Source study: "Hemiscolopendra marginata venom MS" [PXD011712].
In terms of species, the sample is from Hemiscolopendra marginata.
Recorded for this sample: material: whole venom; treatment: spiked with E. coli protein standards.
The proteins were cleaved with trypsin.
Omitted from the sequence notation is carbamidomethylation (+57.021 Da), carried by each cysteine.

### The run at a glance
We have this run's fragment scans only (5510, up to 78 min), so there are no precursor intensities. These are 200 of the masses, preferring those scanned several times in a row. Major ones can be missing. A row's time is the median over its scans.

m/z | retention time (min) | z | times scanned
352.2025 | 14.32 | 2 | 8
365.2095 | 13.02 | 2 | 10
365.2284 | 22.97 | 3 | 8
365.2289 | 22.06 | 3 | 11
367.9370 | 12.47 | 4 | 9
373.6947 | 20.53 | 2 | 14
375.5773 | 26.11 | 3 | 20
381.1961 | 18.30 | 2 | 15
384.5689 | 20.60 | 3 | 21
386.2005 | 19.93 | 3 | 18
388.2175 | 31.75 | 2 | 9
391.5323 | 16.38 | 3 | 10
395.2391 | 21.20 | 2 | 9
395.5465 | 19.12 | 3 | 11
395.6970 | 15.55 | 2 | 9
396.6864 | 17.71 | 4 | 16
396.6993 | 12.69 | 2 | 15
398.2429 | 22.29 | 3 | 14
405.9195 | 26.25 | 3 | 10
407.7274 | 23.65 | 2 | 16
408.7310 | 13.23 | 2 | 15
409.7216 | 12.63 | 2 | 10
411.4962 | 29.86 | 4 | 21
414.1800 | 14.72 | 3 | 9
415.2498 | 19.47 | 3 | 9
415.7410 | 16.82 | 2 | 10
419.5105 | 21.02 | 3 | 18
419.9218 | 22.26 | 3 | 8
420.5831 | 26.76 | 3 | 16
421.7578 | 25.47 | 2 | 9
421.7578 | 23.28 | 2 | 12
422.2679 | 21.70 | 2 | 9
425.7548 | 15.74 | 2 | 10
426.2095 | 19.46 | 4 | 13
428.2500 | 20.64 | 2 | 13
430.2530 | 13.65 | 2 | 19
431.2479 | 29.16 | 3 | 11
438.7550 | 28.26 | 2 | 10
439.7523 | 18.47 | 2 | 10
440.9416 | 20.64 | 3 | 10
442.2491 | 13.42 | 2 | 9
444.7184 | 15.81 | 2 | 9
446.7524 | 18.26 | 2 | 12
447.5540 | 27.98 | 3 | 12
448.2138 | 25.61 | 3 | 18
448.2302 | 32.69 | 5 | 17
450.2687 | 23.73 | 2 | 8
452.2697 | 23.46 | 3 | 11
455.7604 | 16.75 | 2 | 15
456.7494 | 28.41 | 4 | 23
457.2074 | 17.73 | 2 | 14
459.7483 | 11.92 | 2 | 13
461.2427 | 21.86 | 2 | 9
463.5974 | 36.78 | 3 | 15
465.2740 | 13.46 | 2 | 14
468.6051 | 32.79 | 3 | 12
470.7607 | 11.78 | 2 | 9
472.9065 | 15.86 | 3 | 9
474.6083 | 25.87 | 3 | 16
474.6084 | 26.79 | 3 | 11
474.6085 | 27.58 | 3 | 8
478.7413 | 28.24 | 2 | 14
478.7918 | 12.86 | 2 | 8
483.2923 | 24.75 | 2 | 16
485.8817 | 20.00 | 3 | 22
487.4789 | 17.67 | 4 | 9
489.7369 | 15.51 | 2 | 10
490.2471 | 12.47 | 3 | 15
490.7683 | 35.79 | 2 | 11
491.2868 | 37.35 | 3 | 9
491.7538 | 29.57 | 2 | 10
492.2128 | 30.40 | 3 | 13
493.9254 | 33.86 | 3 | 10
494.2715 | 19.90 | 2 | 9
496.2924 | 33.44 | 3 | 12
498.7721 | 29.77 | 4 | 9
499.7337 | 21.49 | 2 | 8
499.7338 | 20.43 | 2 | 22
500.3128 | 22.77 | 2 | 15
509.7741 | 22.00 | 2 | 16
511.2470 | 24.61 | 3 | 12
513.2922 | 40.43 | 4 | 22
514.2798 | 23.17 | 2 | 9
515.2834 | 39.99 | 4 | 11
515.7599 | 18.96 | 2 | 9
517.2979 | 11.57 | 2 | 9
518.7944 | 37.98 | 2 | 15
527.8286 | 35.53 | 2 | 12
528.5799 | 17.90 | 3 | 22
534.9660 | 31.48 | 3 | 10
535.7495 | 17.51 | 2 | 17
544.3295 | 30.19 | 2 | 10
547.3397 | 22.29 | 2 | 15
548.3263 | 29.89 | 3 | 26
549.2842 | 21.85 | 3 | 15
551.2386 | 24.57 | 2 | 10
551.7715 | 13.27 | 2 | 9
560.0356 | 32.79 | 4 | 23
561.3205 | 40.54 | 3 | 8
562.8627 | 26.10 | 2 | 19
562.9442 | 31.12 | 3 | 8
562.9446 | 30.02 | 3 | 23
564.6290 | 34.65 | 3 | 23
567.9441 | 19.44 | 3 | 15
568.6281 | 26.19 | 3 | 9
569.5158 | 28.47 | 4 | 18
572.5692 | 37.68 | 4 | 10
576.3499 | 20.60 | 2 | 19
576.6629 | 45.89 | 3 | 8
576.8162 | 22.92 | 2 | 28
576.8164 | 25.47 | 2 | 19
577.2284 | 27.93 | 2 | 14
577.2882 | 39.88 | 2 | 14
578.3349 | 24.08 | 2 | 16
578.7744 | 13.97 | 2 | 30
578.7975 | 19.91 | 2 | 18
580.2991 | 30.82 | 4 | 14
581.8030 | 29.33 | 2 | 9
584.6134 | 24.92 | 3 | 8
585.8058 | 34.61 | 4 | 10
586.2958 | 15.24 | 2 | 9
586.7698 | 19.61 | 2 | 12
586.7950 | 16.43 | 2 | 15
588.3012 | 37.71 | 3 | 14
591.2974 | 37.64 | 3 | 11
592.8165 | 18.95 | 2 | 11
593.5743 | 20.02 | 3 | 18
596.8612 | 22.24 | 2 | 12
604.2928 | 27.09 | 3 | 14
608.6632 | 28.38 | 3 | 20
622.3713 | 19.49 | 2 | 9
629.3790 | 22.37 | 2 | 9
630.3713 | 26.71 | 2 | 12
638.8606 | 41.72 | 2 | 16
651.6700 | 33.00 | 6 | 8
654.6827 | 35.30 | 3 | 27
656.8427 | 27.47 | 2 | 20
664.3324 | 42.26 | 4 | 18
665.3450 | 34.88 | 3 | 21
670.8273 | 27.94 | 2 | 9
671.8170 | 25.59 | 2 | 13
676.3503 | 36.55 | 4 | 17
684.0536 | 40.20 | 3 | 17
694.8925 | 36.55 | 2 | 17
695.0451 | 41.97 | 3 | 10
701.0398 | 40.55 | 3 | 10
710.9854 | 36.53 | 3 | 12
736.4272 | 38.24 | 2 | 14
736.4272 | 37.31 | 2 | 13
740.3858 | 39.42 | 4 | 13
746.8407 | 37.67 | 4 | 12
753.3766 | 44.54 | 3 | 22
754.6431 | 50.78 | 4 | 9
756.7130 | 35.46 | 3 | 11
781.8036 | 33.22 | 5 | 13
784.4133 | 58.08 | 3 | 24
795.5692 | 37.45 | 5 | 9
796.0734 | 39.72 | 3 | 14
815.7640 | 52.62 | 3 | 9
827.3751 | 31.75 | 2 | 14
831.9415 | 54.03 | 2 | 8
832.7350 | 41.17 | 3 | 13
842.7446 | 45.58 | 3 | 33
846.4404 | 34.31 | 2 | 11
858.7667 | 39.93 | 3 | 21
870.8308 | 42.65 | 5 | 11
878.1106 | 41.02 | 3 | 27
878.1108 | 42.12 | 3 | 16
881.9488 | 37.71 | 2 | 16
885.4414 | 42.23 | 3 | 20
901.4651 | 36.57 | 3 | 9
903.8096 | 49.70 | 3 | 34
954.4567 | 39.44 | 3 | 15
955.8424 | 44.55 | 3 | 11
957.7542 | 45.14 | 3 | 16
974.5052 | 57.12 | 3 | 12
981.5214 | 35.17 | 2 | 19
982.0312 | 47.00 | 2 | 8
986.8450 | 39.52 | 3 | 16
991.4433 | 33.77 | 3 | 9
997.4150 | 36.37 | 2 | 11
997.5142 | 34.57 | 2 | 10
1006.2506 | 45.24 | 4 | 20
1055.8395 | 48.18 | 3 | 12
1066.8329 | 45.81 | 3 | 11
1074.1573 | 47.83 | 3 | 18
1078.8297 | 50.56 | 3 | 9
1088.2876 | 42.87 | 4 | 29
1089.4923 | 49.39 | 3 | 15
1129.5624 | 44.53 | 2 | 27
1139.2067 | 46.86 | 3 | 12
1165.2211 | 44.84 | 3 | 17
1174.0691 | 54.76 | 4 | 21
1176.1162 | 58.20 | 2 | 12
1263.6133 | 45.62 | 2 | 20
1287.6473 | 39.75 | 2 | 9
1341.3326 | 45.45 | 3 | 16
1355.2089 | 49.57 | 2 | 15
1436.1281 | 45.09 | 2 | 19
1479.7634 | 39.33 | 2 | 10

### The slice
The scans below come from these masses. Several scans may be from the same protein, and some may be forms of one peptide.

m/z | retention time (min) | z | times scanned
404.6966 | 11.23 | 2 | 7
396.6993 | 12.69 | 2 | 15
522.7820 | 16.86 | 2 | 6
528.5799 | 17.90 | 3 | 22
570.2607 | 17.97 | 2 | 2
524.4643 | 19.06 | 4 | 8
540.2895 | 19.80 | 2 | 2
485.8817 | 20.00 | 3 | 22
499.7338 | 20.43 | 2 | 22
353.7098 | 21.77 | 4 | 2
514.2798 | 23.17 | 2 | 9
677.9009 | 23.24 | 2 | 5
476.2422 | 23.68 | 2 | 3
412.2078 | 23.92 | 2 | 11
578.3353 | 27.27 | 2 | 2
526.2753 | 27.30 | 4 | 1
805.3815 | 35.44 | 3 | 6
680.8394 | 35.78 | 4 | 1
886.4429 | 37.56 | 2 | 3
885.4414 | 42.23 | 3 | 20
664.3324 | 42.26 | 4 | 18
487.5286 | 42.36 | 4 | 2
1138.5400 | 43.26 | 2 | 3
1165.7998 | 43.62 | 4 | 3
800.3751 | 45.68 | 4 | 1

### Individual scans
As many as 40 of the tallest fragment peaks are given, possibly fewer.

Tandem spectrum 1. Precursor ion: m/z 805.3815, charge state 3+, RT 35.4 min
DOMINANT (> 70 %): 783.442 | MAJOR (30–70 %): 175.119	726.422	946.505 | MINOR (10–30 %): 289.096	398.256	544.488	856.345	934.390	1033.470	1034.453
Matched peaks: 783.442 y8; 726.422 y7; 175.119 y1; 946.505 y9; 1033.470 b9; 934.390 b8; 289.096 internal CQ
Match: NADDRQAYVFCQYGPGGNILR (90%)
Source protein: Cysteine-rich venom protein (A0A646QI70, Hemiscolopendra marginata)

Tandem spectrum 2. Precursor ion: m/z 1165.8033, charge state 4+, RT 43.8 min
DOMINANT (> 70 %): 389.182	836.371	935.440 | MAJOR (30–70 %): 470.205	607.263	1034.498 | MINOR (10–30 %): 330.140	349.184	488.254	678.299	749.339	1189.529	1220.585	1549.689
Matched peaks: nothing assigned
Match: no confident match

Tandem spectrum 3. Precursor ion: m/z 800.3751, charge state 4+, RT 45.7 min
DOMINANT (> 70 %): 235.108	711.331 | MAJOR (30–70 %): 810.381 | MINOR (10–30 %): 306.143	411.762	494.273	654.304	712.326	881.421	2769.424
Matched peaks: 711.331 y6; 235.108 b2; 810.381 y7; 881.421 y8; 306.143 b3; 494.273 y4; 654.304 y5
Match: SFASPGGPMIGHYTQVAWAETEAVGCGYVR (60%)
Source protein: Cysteine-rich venom protein (A0A646QI70, Hemiscolopendra marginata), if the peptide is right

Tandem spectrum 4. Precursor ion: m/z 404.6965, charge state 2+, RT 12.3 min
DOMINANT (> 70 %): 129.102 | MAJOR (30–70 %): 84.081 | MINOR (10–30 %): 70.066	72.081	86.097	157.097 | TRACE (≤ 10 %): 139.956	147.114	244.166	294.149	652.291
Matched peaks: 129.102 a2; 84.081 immonium K-NH3; 72.081 immonium V; 157.097 b2; 294.149 y2; 652.291 y5; 147.114 y1
Match: GVDDKM[Oxidation]K (98%)
Source protein: Cysteine-rich venom protein (A0A646QDZ6, Hemiscolopendra marginata)

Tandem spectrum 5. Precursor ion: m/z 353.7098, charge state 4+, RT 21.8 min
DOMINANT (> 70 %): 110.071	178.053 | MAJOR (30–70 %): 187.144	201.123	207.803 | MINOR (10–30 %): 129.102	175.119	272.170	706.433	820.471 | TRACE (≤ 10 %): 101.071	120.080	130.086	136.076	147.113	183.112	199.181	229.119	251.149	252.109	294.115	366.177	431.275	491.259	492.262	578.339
Matched peaks: 110.071 immonium H; 129.102 y1-H2O; 820.471 y6; 706.433 y5; 101.071 immonium Q; 578.339 y4; 199.181 a2; 130.086 y1-NH3; 120.080 immonium F; 147.113 y1; 366.177 internal DLH; 431.275 y3
Match: LLDLHNKFRQK (50%); else ILDIHNKFRQK (50%)
Source protein: Cysteine-rich venom protein (A0A646QDZ6, Hemiscolopendra marginata)

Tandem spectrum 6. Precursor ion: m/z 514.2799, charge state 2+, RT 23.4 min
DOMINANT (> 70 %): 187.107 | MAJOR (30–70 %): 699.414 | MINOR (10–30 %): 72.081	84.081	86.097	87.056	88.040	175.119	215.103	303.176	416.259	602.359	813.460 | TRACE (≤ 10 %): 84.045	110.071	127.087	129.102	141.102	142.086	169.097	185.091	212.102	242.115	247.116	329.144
Matched peaks: 187.107 a2; 699.414 y6; 87.056 immonium N; 215.103 b2; 72.081 immonium V; 88.040 a1; 602.359 y5; 86.097 immonium L/I; 813.460 y7; 175.119 y1; 416.259 y3; 303.176 y2; 329.144 b3; 212.102 internal NP; 185.091 internal PS; 84.045 immonium Q-NH3
Match: DVNPSVLQR (99%)
Source protein: Cysteine-rich venom protein (A0A646QDZ6, Hemiscolopendra marginata)

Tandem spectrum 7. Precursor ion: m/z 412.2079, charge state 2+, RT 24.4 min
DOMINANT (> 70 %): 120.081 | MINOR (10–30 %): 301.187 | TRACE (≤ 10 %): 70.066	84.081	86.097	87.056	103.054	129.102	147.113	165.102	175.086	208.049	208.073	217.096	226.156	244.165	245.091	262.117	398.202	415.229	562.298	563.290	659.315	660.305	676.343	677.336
Matched peaks: 120.081 immonium F; 301.187 y3; 562.298 y5; 244.165 y2; 70.066 immonium P; 262.117 b2; 84.081 immonium K-NH3; 245.091 b2-NH3; 676.343 y6; 129.102 y1-H2O; 398.202 y4-NH3; 415.229 y4; 147.113 y1; 659.315 y6-NH3; 87.056 immonium N; 226.156 y2-H2O
Match: FNFNGPK (99%)
Source protein: Cysteine-rich venom protein (A0A646QDZ6, Hemiscolopendra marginata)

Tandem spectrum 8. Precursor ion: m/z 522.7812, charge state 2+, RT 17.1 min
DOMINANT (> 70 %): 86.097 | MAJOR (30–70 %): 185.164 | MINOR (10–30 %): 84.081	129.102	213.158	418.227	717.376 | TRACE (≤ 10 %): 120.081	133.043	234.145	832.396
Matched peaks: 86.097 immonium L/I; 185.164 a2; 418.227 y4; 717.376 y7; 129.102 y1-H2O; 84.081 immonium K-NH3; 213.158 b2; 832.396 y8; 234.145 y2
Match: IVDPTTPSSK (90%)
Source protein: Cysteine-rich venom protein (A0A646QDZ8, Hemiscolopendra marginata)

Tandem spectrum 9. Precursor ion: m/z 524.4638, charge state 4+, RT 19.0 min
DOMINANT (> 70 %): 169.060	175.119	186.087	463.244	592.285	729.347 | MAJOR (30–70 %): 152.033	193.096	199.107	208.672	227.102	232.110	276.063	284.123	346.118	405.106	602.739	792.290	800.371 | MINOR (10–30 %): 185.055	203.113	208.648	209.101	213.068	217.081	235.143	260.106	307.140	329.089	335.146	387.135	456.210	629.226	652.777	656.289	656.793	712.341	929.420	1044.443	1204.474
Matched peaks: 169.060 b2-NH3; 729.347 y5; 592.285 y4; 175.119 y1; 463.244 y3; 186.087 b2; 602.739 y9++; 232.110 internal VC-CO; 405.106 internal CDE; 800.371 y6; 276.063 internal CD; 227.102 internal PE; 284.123 internal PEG; 346.118 b3; 792.290 b7; 199.107 internal PE-CO; 1204.474 y9; 1044.443 y8; 629.226 b6; 329.089 b3-NH3; 929.420 y7; 335.146 y2; 260.106 internal VC; 456.210 y7-H2O++; 209.101 internal AH
Match: GQCPEGYVCDEAHEKCR (99%)
Source protein: SLPTX4 (A0A646QE39, Hemiscolopendra marginata)

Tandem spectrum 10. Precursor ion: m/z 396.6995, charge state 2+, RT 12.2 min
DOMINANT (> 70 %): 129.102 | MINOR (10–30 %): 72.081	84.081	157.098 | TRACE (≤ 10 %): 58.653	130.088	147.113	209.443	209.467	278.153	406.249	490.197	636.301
Relative to scan 4, the neutral mass is about 15.99 Da lighter. Recurring here: scan 4's b2 and y1. Shifted by that mass: that scan's y2 to 278.153, y5 to 636.301.
Matched peaks: 129.102 a2; 72.081 immonium V; 84.081 immonium K-NH3; 157.098 b2; 636.301 y5; 406.249 y3; 147.113 y1; 278.153 y2; 490.197 internal DDKM; 130.088 y1-NH3
Match: GVDDKMK (99%)
Source protein: Cysteine-rich venom protein (A0A646QDZ6, Hemiscolopendra marginata)

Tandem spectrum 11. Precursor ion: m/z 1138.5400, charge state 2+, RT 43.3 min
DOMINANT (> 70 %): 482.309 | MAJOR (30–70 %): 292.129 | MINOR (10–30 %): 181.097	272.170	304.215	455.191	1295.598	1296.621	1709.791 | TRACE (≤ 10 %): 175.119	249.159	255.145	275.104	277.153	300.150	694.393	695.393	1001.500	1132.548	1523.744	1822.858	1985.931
Matched peaks: 482.309 y4; 292.129 b2; 272.170 y2; 455.191 b3; 1295.598 y11; 1001.500 y9; 255.145 y2-NH3; 249.159 internal YL-CO; 275.104 b2-NH3; 175.119 y1; 277.153 internal YL; 1132.548 y10; 694.393 y6
Match: YQYLGENIYMGSYPDPIPR (99%)
Source protein: Cysteine-rich venom protein (A0A646QI70, Hemiscolopendra marginata)

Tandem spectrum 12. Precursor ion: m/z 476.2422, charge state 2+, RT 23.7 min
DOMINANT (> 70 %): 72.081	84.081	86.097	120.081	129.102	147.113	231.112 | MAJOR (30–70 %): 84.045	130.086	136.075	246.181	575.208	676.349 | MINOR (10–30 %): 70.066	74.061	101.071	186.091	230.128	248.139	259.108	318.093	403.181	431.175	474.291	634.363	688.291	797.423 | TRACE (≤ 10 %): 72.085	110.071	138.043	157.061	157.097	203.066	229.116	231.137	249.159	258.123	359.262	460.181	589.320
Matched peaks: 72.081 immonium V; 129.102 y1-H2O; 86.097 immonium L/I; 147.113 y1; 84.081 immonium K-NH3; 120.081 immonium F; 130.086 y1-NH3; 575.208 b5-H2O; 246.181 y2; 676.349 y6; 84.045 immonium Q-NH3; 318.093 internal SDD; 688.291 b6-H2O; 248.139 a2; 101.071 a1; 431.175 internal SDDI; 474.291 y4; 259.108 b2-NH3; 258.123 b2-H2O; 589.320 y5; 203.066 internal SD; 359.262 y3; 229.116 internal DI; 460.181 b4-H2O
Match: QFSDDIVK (99%)
Source protein: Venom protein (A0A646QDU8, Hemiscolopendra marginata)

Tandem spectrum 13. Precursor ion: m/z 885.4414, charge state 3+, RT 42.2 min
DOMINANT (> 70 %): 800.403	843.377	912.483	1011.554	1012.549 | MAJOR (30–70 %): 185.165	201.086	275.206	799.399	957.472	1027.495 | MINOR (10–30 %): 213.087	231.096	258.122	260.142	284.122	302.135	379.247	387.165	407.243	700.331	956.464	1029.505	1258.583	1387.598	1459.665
Matched peaks: 843.377 y7; 1012.549 b9 13C; 1011.554 b9; 912.483 b8; 185.165 a2; 799.399 b7; 1027.495 y9; 201.086 internal AE; 275.206 y2; 231.096 internal ET; 258.122 internal WA; 213.087 internal ET-H2O; 407.243 b4; 956.464 y8; 387.165 internal WAE; 260.142 internal MK
Match: VIGHYTQLVWAETEAIGCGYMKK (90%)
Source protein: Cysteine-rich venom protein (A0A646QDZ6, Hemiscolopendra marginata)

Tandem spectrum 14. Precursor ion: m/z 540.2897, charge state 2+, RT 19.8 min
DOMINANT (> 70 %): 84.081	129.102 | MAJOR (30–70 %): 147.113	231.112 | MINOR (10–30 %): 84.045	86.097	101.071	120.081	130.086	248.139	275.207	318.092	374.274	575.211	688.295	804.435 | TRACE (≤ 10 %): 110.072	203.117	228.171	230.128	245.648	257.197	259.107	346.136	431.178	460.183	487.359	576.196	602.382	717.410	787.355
Compared with scan 12, the neutral mass is about 128.10 Da heavier. Shared peaks include scan 12's y1. Moved by the same mass: scan 12's y2 to 374.274 (y3 here), y3 to 487.359 (y4 here), y4 to 602.382 (y5 here), y5 to 717.410 (y6 here), y6 to 804.435 (y7 here).
Matched peaks: 129.102 y1-H2O; 84.081 immonium K-NH3; 147.113 y1; 275.207 y2; 84.045 immonium Q-NH3; 120.081 immonium F; 130.086 y1-NH3; 248.139 a2; 318.092 internal SDD; 575.211 b5-H2O; 86.097 immonium L/I; 374.274 y3; 804.435 y7; 101.071 a1; 688.295 b6-H2O; 576.196 b5-NH3; 787.355 b7-H2O; 717.410 y6; 602.382 y5; 228.171 internal VK; 259.107 b2-NH3; 431.178 internal SDDI; 487.359 y4; 257.197 y2-H2O; 346.136 b3-NH3; 460.183 b4-H2O
Match: QFSDDIVKK (99%)
Source protein: Venom protein (A0A646QDU8, Hemiscolopendra marginata)

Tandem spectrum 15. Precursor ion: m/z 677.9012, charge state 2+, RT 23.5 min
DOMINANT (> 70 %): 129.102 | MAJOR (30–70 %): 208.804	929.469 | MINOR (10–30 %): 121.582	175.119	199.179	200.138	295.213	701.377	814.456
Matched peaks: 701.377 y5; 175.119 y1; 200.138 b2; 814.456 y6; 295.213 b3-H2O
Match: AKLLDLHNKFR (45%); else AKILDIHNKFR (45%)
Source protein: Cysteine-rich venom protein (A0A646QDZ6, Hemiscolopendra marginata)

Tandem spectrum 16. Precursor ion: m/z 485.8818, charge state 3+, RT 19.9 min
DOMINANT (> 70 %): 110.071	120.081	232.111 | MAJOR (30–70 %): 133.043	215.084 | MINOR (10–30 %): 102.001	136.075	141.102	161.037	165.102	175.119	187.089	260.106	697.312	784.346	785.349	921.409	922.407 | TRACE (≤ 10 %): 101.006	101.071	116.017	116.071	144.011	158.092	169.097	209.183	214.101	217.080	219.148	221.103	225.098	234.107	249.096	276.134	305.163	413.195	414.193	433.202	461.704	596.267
Matched peaks: 110.071 immonium H; 232.111 a2; 120.081 immonium F; 133.043 a1; 175.119 y1; 784.346 y6; 136.075 immonium Y; 697.312 y5; 260.106 b2; 921.409 y7; 596.267 y4; 225.098 internal HS; 276.134 internal FQ; 413.195 internal FQH; 433.202 y3; 101.071 immonium Q; 158.092 y1-NH3
Match: CVFQHSTYEER (99%)
Source protein: Cysteine-rich venom protein (A0A646QDZ6, Hemiscolopendra marginata)

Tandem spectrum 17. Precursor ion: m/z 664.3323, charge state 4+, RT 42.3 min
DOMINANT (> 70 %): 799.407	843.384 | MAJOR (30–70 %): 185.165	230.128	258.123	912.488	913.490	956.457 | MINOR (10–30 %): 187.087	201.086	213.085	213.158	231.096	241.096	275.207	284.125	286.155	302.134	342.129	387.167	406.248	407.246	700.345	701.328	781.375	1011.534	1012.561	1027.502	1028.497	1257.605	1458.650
The same neutral mass as scan 13, in a different charge state and at about the same time. Recurring here: scan 13's b4, b7, b8, y2, y7, y8 and y9.
Matched peaks: 843.384 y7; 799.407 b7; 913.490 b8 13C; 956.457 y8; 912.488 b8; 230.128 internal WA-CO; 258.123 internal WA; 185.165 a2; 201.086 internal AE; 406.248 y3; 1028.497 y9 13C; 302.134 internal AET; 275.207 y2; 1027.502 y9; 407.246 b4; 231.096 internal ET; 284.125 internal AET-H2O; 286.155 internal VW; 1257.605 y11; 387.167 internal WAE; 213.085 internal ET-H2O; 213.158 b2
Match: VIGHYTQLVWAETEAIGCGYMKK (90%)
Source protein: Cysteine-rich venom protein (A0A646QDZ6, Hemiscolopendra marginata)

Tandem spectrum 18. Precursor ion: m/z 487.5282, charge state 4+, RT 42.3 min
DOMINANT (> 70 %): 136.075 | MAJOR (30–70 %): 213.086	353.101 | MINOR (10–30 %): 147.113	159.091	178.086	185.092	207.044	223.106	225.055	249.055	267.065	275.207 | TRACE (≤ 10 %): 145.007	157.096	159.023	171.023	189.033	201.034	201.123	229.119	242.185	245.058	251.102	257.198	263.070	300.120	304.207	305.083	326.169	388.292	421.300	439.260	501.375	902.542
Matched peaks: 136.075 immonium Y; 213.086 internal PD; 223.106 a2; 159.091 immonium W; 185.092 internal SP; 147.113 y1; 275.207 y2; 388.292 y3; 251.102 b2; 201.123 internal DI-CO; 242.185 internal KI; 501.375 y4; 229.119 internal DI; 902.542 y7; 257.198 y2-H2O; 300.120 internal SPD; 326.169 internal PDI; 157.096 internal SP-CO
Match: YSPDIIDKINTWLIKK (90%)
Source protein: Venom protein (A0A646QE43, Hemiscolopendra marginata)

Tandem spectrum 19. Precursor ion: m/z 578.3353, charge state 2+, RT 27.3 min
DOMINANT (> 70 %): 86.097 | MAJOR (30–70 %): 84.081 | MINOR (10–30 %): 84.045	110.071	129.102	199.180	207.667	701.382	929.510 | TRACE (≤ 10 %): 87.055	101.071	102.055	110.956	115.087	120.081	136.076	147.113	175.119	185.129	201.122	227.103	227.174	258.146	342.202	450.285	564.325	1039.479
Matched peaks: 86.097 immonium L/I; 84.081 immonium K-NH3; 199.180 a2; 110.071 immonium H; 701.382 y5; 564.325 y4; 342.202 b3; 175.119 y1; 87.055 immonium N; 120.081 immonium F; 227.174 b2; 450.285 y3
Match: LLDLHNKFR (50%); else ILDIHNKFR (50%)
Source protein: Cysteine-rich venom protein (A0A646QDZ6, Hemiscolopendra marginata)

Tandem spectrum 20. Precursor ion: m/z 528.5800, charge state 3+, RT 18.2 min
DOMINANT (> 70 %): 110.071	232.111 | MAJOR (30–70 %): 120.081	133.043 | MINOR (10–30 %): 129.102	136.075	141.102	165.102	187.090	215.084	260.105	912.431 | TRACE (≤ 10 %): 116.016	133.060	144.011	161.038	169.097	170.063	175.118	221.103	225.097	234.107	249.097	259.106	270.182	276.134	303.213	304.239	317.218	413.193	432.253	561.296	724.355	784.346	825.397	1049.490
Against scan 16, this peptide measures about 128.09 Da heavier. The peaks in common include scan 16's b2. Shifted by that mass: that scan's y1 to 303.213 (y2 here), y3 to 561.296 (y4 here), y4 to 724.355 (y5 here), y5 to 825.397 (y6 here), y6 to 912.431 (y7 here).
Matched peaks: 232.111 a2; 110.071 immonium H; 120.081 immonium F; 133.043 a1; 136.075 immonium Y; 912.431 y7; 129.102 y1-H2O; 260.105 b2; 724.355 y5; 825.397 y6; 1049.490 y8; 432.253 y3; 225.097 internal HS; 276.134 internal FQ; 561.296 y4; 303.213 y2
Match: CVFQHSTYEERK (99%)
Source protein: Cysteine-rich venom protein (A0A646QDZ6, Hemiscolopendra marginata)

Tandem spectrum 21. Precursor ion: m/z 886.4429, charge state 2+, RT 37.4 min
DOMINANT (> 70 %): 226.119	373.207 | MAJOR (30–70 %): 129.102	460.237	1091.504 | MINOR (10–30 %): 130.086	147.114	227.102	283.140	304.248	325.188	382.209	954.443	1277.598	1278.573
Matched peaks: 373.207 y3; 226.119 internal PQ; 1091.504 y9; 460.237 y4; 129.102 y1-H2O; 130.086 y1-NH3; 325.188 internal PQV; 283.140 internal GPQ; 382.209 internal GPQV; 954.443 y8; 1277.598 y10; 227.102 internal PE; 147.114 y1
Match: IGPQVWHFAEFSPEK (90%)
Source protein: Venom protein (A0A646QDU8, Hemiscolopendra marginata)

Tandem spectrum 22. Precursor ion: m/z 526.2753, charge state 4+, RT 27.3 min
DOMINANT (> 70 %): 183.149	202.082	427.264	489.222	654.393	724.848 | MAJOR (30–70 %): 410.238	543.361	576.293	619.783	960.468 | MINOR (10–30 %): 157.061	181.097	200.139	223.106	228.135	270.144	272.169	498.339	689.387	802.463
Matched peaks: 489.222 y4; 724.848 y12++; 654.393 b6; 427.264 b4; 410.238 b4-NH3; 619.783 y10++; 272.169 y2; 228.135 internal QV; 200.139 internal QV-CO
Match: KGLQVQPLTETRFDGCPR (90%)
Source protein: Venom protein (A0A646QE43, Hemiscolopendra marginata)

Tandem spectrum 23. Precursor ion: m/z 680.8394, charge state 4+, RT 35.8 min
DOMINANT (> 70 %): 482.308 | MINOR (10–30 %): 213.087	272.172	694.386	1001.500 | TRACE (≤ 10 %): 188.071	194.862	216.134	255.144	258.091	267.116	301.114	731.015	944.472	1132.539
Relative to scan 11, the neutral mass is about 444.26 Da heavier. Shared peaks include that scan's y2, y4, y6, y9 and y10.
Matched peaks: 482.308 y4; 694.386 y6; 272.172 y2; 213.087 internal PD; 1001.500 y9; 1132.539 y10; 301.114 internal GEN; 944.472 y8; 255.144 y2-NH3; 216.134 internal SK
Match: KTSKYQYLGENIYMGSYPDPIPR (90%)
Source protein: Cysteine-rich venom protein (A0A646QI70, Hemiscolopendra marginata)

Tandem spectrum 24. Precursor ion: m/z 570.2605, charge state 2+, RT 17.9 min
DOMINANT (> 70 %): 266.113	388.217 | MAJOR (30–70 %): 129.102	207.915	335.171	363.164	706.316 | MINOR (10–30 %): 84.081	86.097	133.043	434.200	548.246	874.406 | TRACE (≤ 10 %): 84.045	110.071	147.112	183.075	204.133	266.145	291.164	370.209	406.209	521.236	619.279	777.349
Matched peaks: 266.113 b3; 388.217 y4; 335.171 a4; 706.316 y7; 363.164 b4; 129.102 y1-H2O; 84.081 immonium K-NH3; 874.406 y9; 548.246 y5; 434.200 b5; 133.043 immonium C(cam); 777.349 y8; 204.133 y2; 619.279 y6; 406.209 a5; 370.209 y4-H2O; 291.164 y3; 521.236 b6; 147.112 y1; 84.045 a1
Match: [Gln->pyro-Glu]-QGPPASACPSGK (99%)
Source protein: Cysteine-rich venom protein (A0A646QDZ6, Hemiscolopendra marginata)

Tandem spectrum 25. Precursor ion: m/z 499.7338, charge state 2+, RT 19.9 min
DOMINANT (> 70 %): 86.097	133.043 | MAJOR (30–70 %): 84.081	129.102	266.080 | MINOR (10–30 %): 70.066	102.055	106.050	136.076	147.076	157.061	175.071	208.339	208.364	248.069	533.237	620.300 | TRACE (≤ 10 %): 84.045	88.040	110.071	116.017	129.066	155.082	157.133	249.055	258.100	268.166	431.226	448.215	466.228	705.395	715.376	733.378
Matched peaks: 133.043 immonium C(cam); 86.097 immonium L/I; 266.080 y2; 84.081 immonium K-NH3; 70.066 immonium P; 106.050 y1; 136.076 immonium Y; 147.076 a2; 620.300 b6; 533.237 y5; 157.061 b2-H2O; 248.069 y2-H2O; 175.071 b2; 466.228 b4; 733.378 b7; 715.376 b7-H2O; 431.226 internal YPGL; 268.166 internal PGL; 155.082 internal PG; 448.215 b4-H2O; 88.040 y1-H2O
Match: SSKYPGLCS (99%)
Source protein: Cysteine-rich venom protein (A0A646QDZ6, Hemiscolopendra marginata)

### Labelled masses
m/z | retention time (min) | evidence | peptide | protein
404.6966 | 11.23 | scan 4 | GVDDKM[Oxidation]K | Cysteine-rich venom protein (A0A646QDZ6)
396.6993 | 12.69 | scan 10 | GVDDKMK | Cysteine-rich venom protein (A0A646QDZ6)
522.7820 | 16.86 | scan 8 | IVDPTTPSSK | Cysteine-rich venom protein (A0A646QDZ8)
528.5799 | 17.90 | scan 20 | CVFQHSTYEERK | Cysteine-rich venom protein (A0A646QDZ6)
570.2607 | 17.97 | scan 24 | [Gln->pyro-Glu]-QGPPASACPSGK | Cysteine-rich venom protein (A0A646QDZ6)
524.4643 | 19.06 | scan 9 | GQCPEGYVCDEAHEKCR | SLPTX4 (A0A646QE39)
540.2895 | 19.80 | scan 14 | QFSDDIVKK | Venom protein (A0A646QDU8)
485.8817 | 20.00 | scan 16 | CVFQHSTYEER | Cysteine-rich venom protein (A0A646QDZ6)
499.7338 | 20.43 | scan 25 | SSKYPGLCS | Cysteine-rich venom protein (A0A646QDZ6)
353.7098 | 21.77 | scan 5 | LLDLHNKFRQK (I or L uncertain) | Cysteine-rich venom protein (A0A646QDZ6)
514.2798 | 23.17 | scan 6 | DVNPSVLQR | Cysteine-rich venom protein (A0A646QDZ6)
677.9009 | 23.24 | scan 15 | AKLLDLHNKFR (I or L uncertain) | Cysteine-rich venom protein (A0A646QDZ6)
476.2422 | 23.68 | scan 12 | QFSDDIVK | Venom protein (A0A646QDU8)
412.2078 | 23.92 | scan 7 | FNFNGPK | Cysteine-rich venom protein (A0A646QDZ6)
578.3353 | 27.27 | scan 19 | LLDLHNKFR (I or L uncertain) | Cysteine-rich venom protein (A0A646QDZ6)
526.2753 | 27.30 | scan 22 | KGLQVQPLTETRFDGCPR | Venom protein (A0A646QE43)
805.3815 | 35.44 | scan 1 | NADDRQAYVFCQYGPGGNILR | Cysteine-rich venom protein (A0A646QI70)
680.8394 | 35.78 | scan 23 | KTSKYQYLGENIYMGSYPDPIPR | Cysteine-rich venom protein (A0A646QI70)
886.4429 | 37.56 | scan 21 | IGPQVWHFAEFSPEK | Venom protein (A0A646QDU8)
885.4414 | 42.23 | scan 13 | VIGHYTQLVWAETEAIGCGYMKK | Cysteine-rich venom protein (A0A646QDZ6)
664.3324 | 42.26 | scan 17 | VIGHYTQLVWAETEAIGCGYMKK | Cysteine-rich venom protein (A0A646QDZ6)
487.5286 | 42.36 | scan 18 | YSPDIIDKINTWLIKK | Venom protein (A0A646QE43)
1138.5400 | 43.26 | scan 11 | YQYLGENIYMGSYPDPIPR | Cysteine-rich venom protein (A0A646QI70)
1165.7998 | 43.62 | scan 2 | unknown | -
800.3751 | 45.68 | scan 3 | SFASPGGPMIGHYTQVAWAETEAVGCGYVR (uncertain) | Cysteine-rich venom protein (A0A646QI70), if the peptide is right

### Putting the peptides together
- Scans 1, 11 and 23: 3 peptides of Cysteine-rich venom protein (A0A646QI70, Hemiscolopendra marginata). These scans cover residues 95-117 and 166-186 of its 212 residues. Scan 3 may belong here too.
- Scans 4, 5, 6, 7, 10, 13, 15, 16, 17, 19, 20, 24 and 25: 11 peptides of Cysteine-rich venom protein (A0A646QDZ6, Hemiscolopendra marginata). These scans cover residues 30-49, 84-95, 128-166 and 192-212 of its 212 residues.
- Scans 12, 14 and 21: 3 peptides of Venom protein (A0A646QDU8, Hemiscolopendra marginata). These scans cover residues 144-152 and 160-174 of its 178 residues.
- Scans 18 and 22: 2 peptides of Venom protein (A0A646QE43, Hemiscolopendra marginata). These scans cover residues 153-185 of its 186 residues.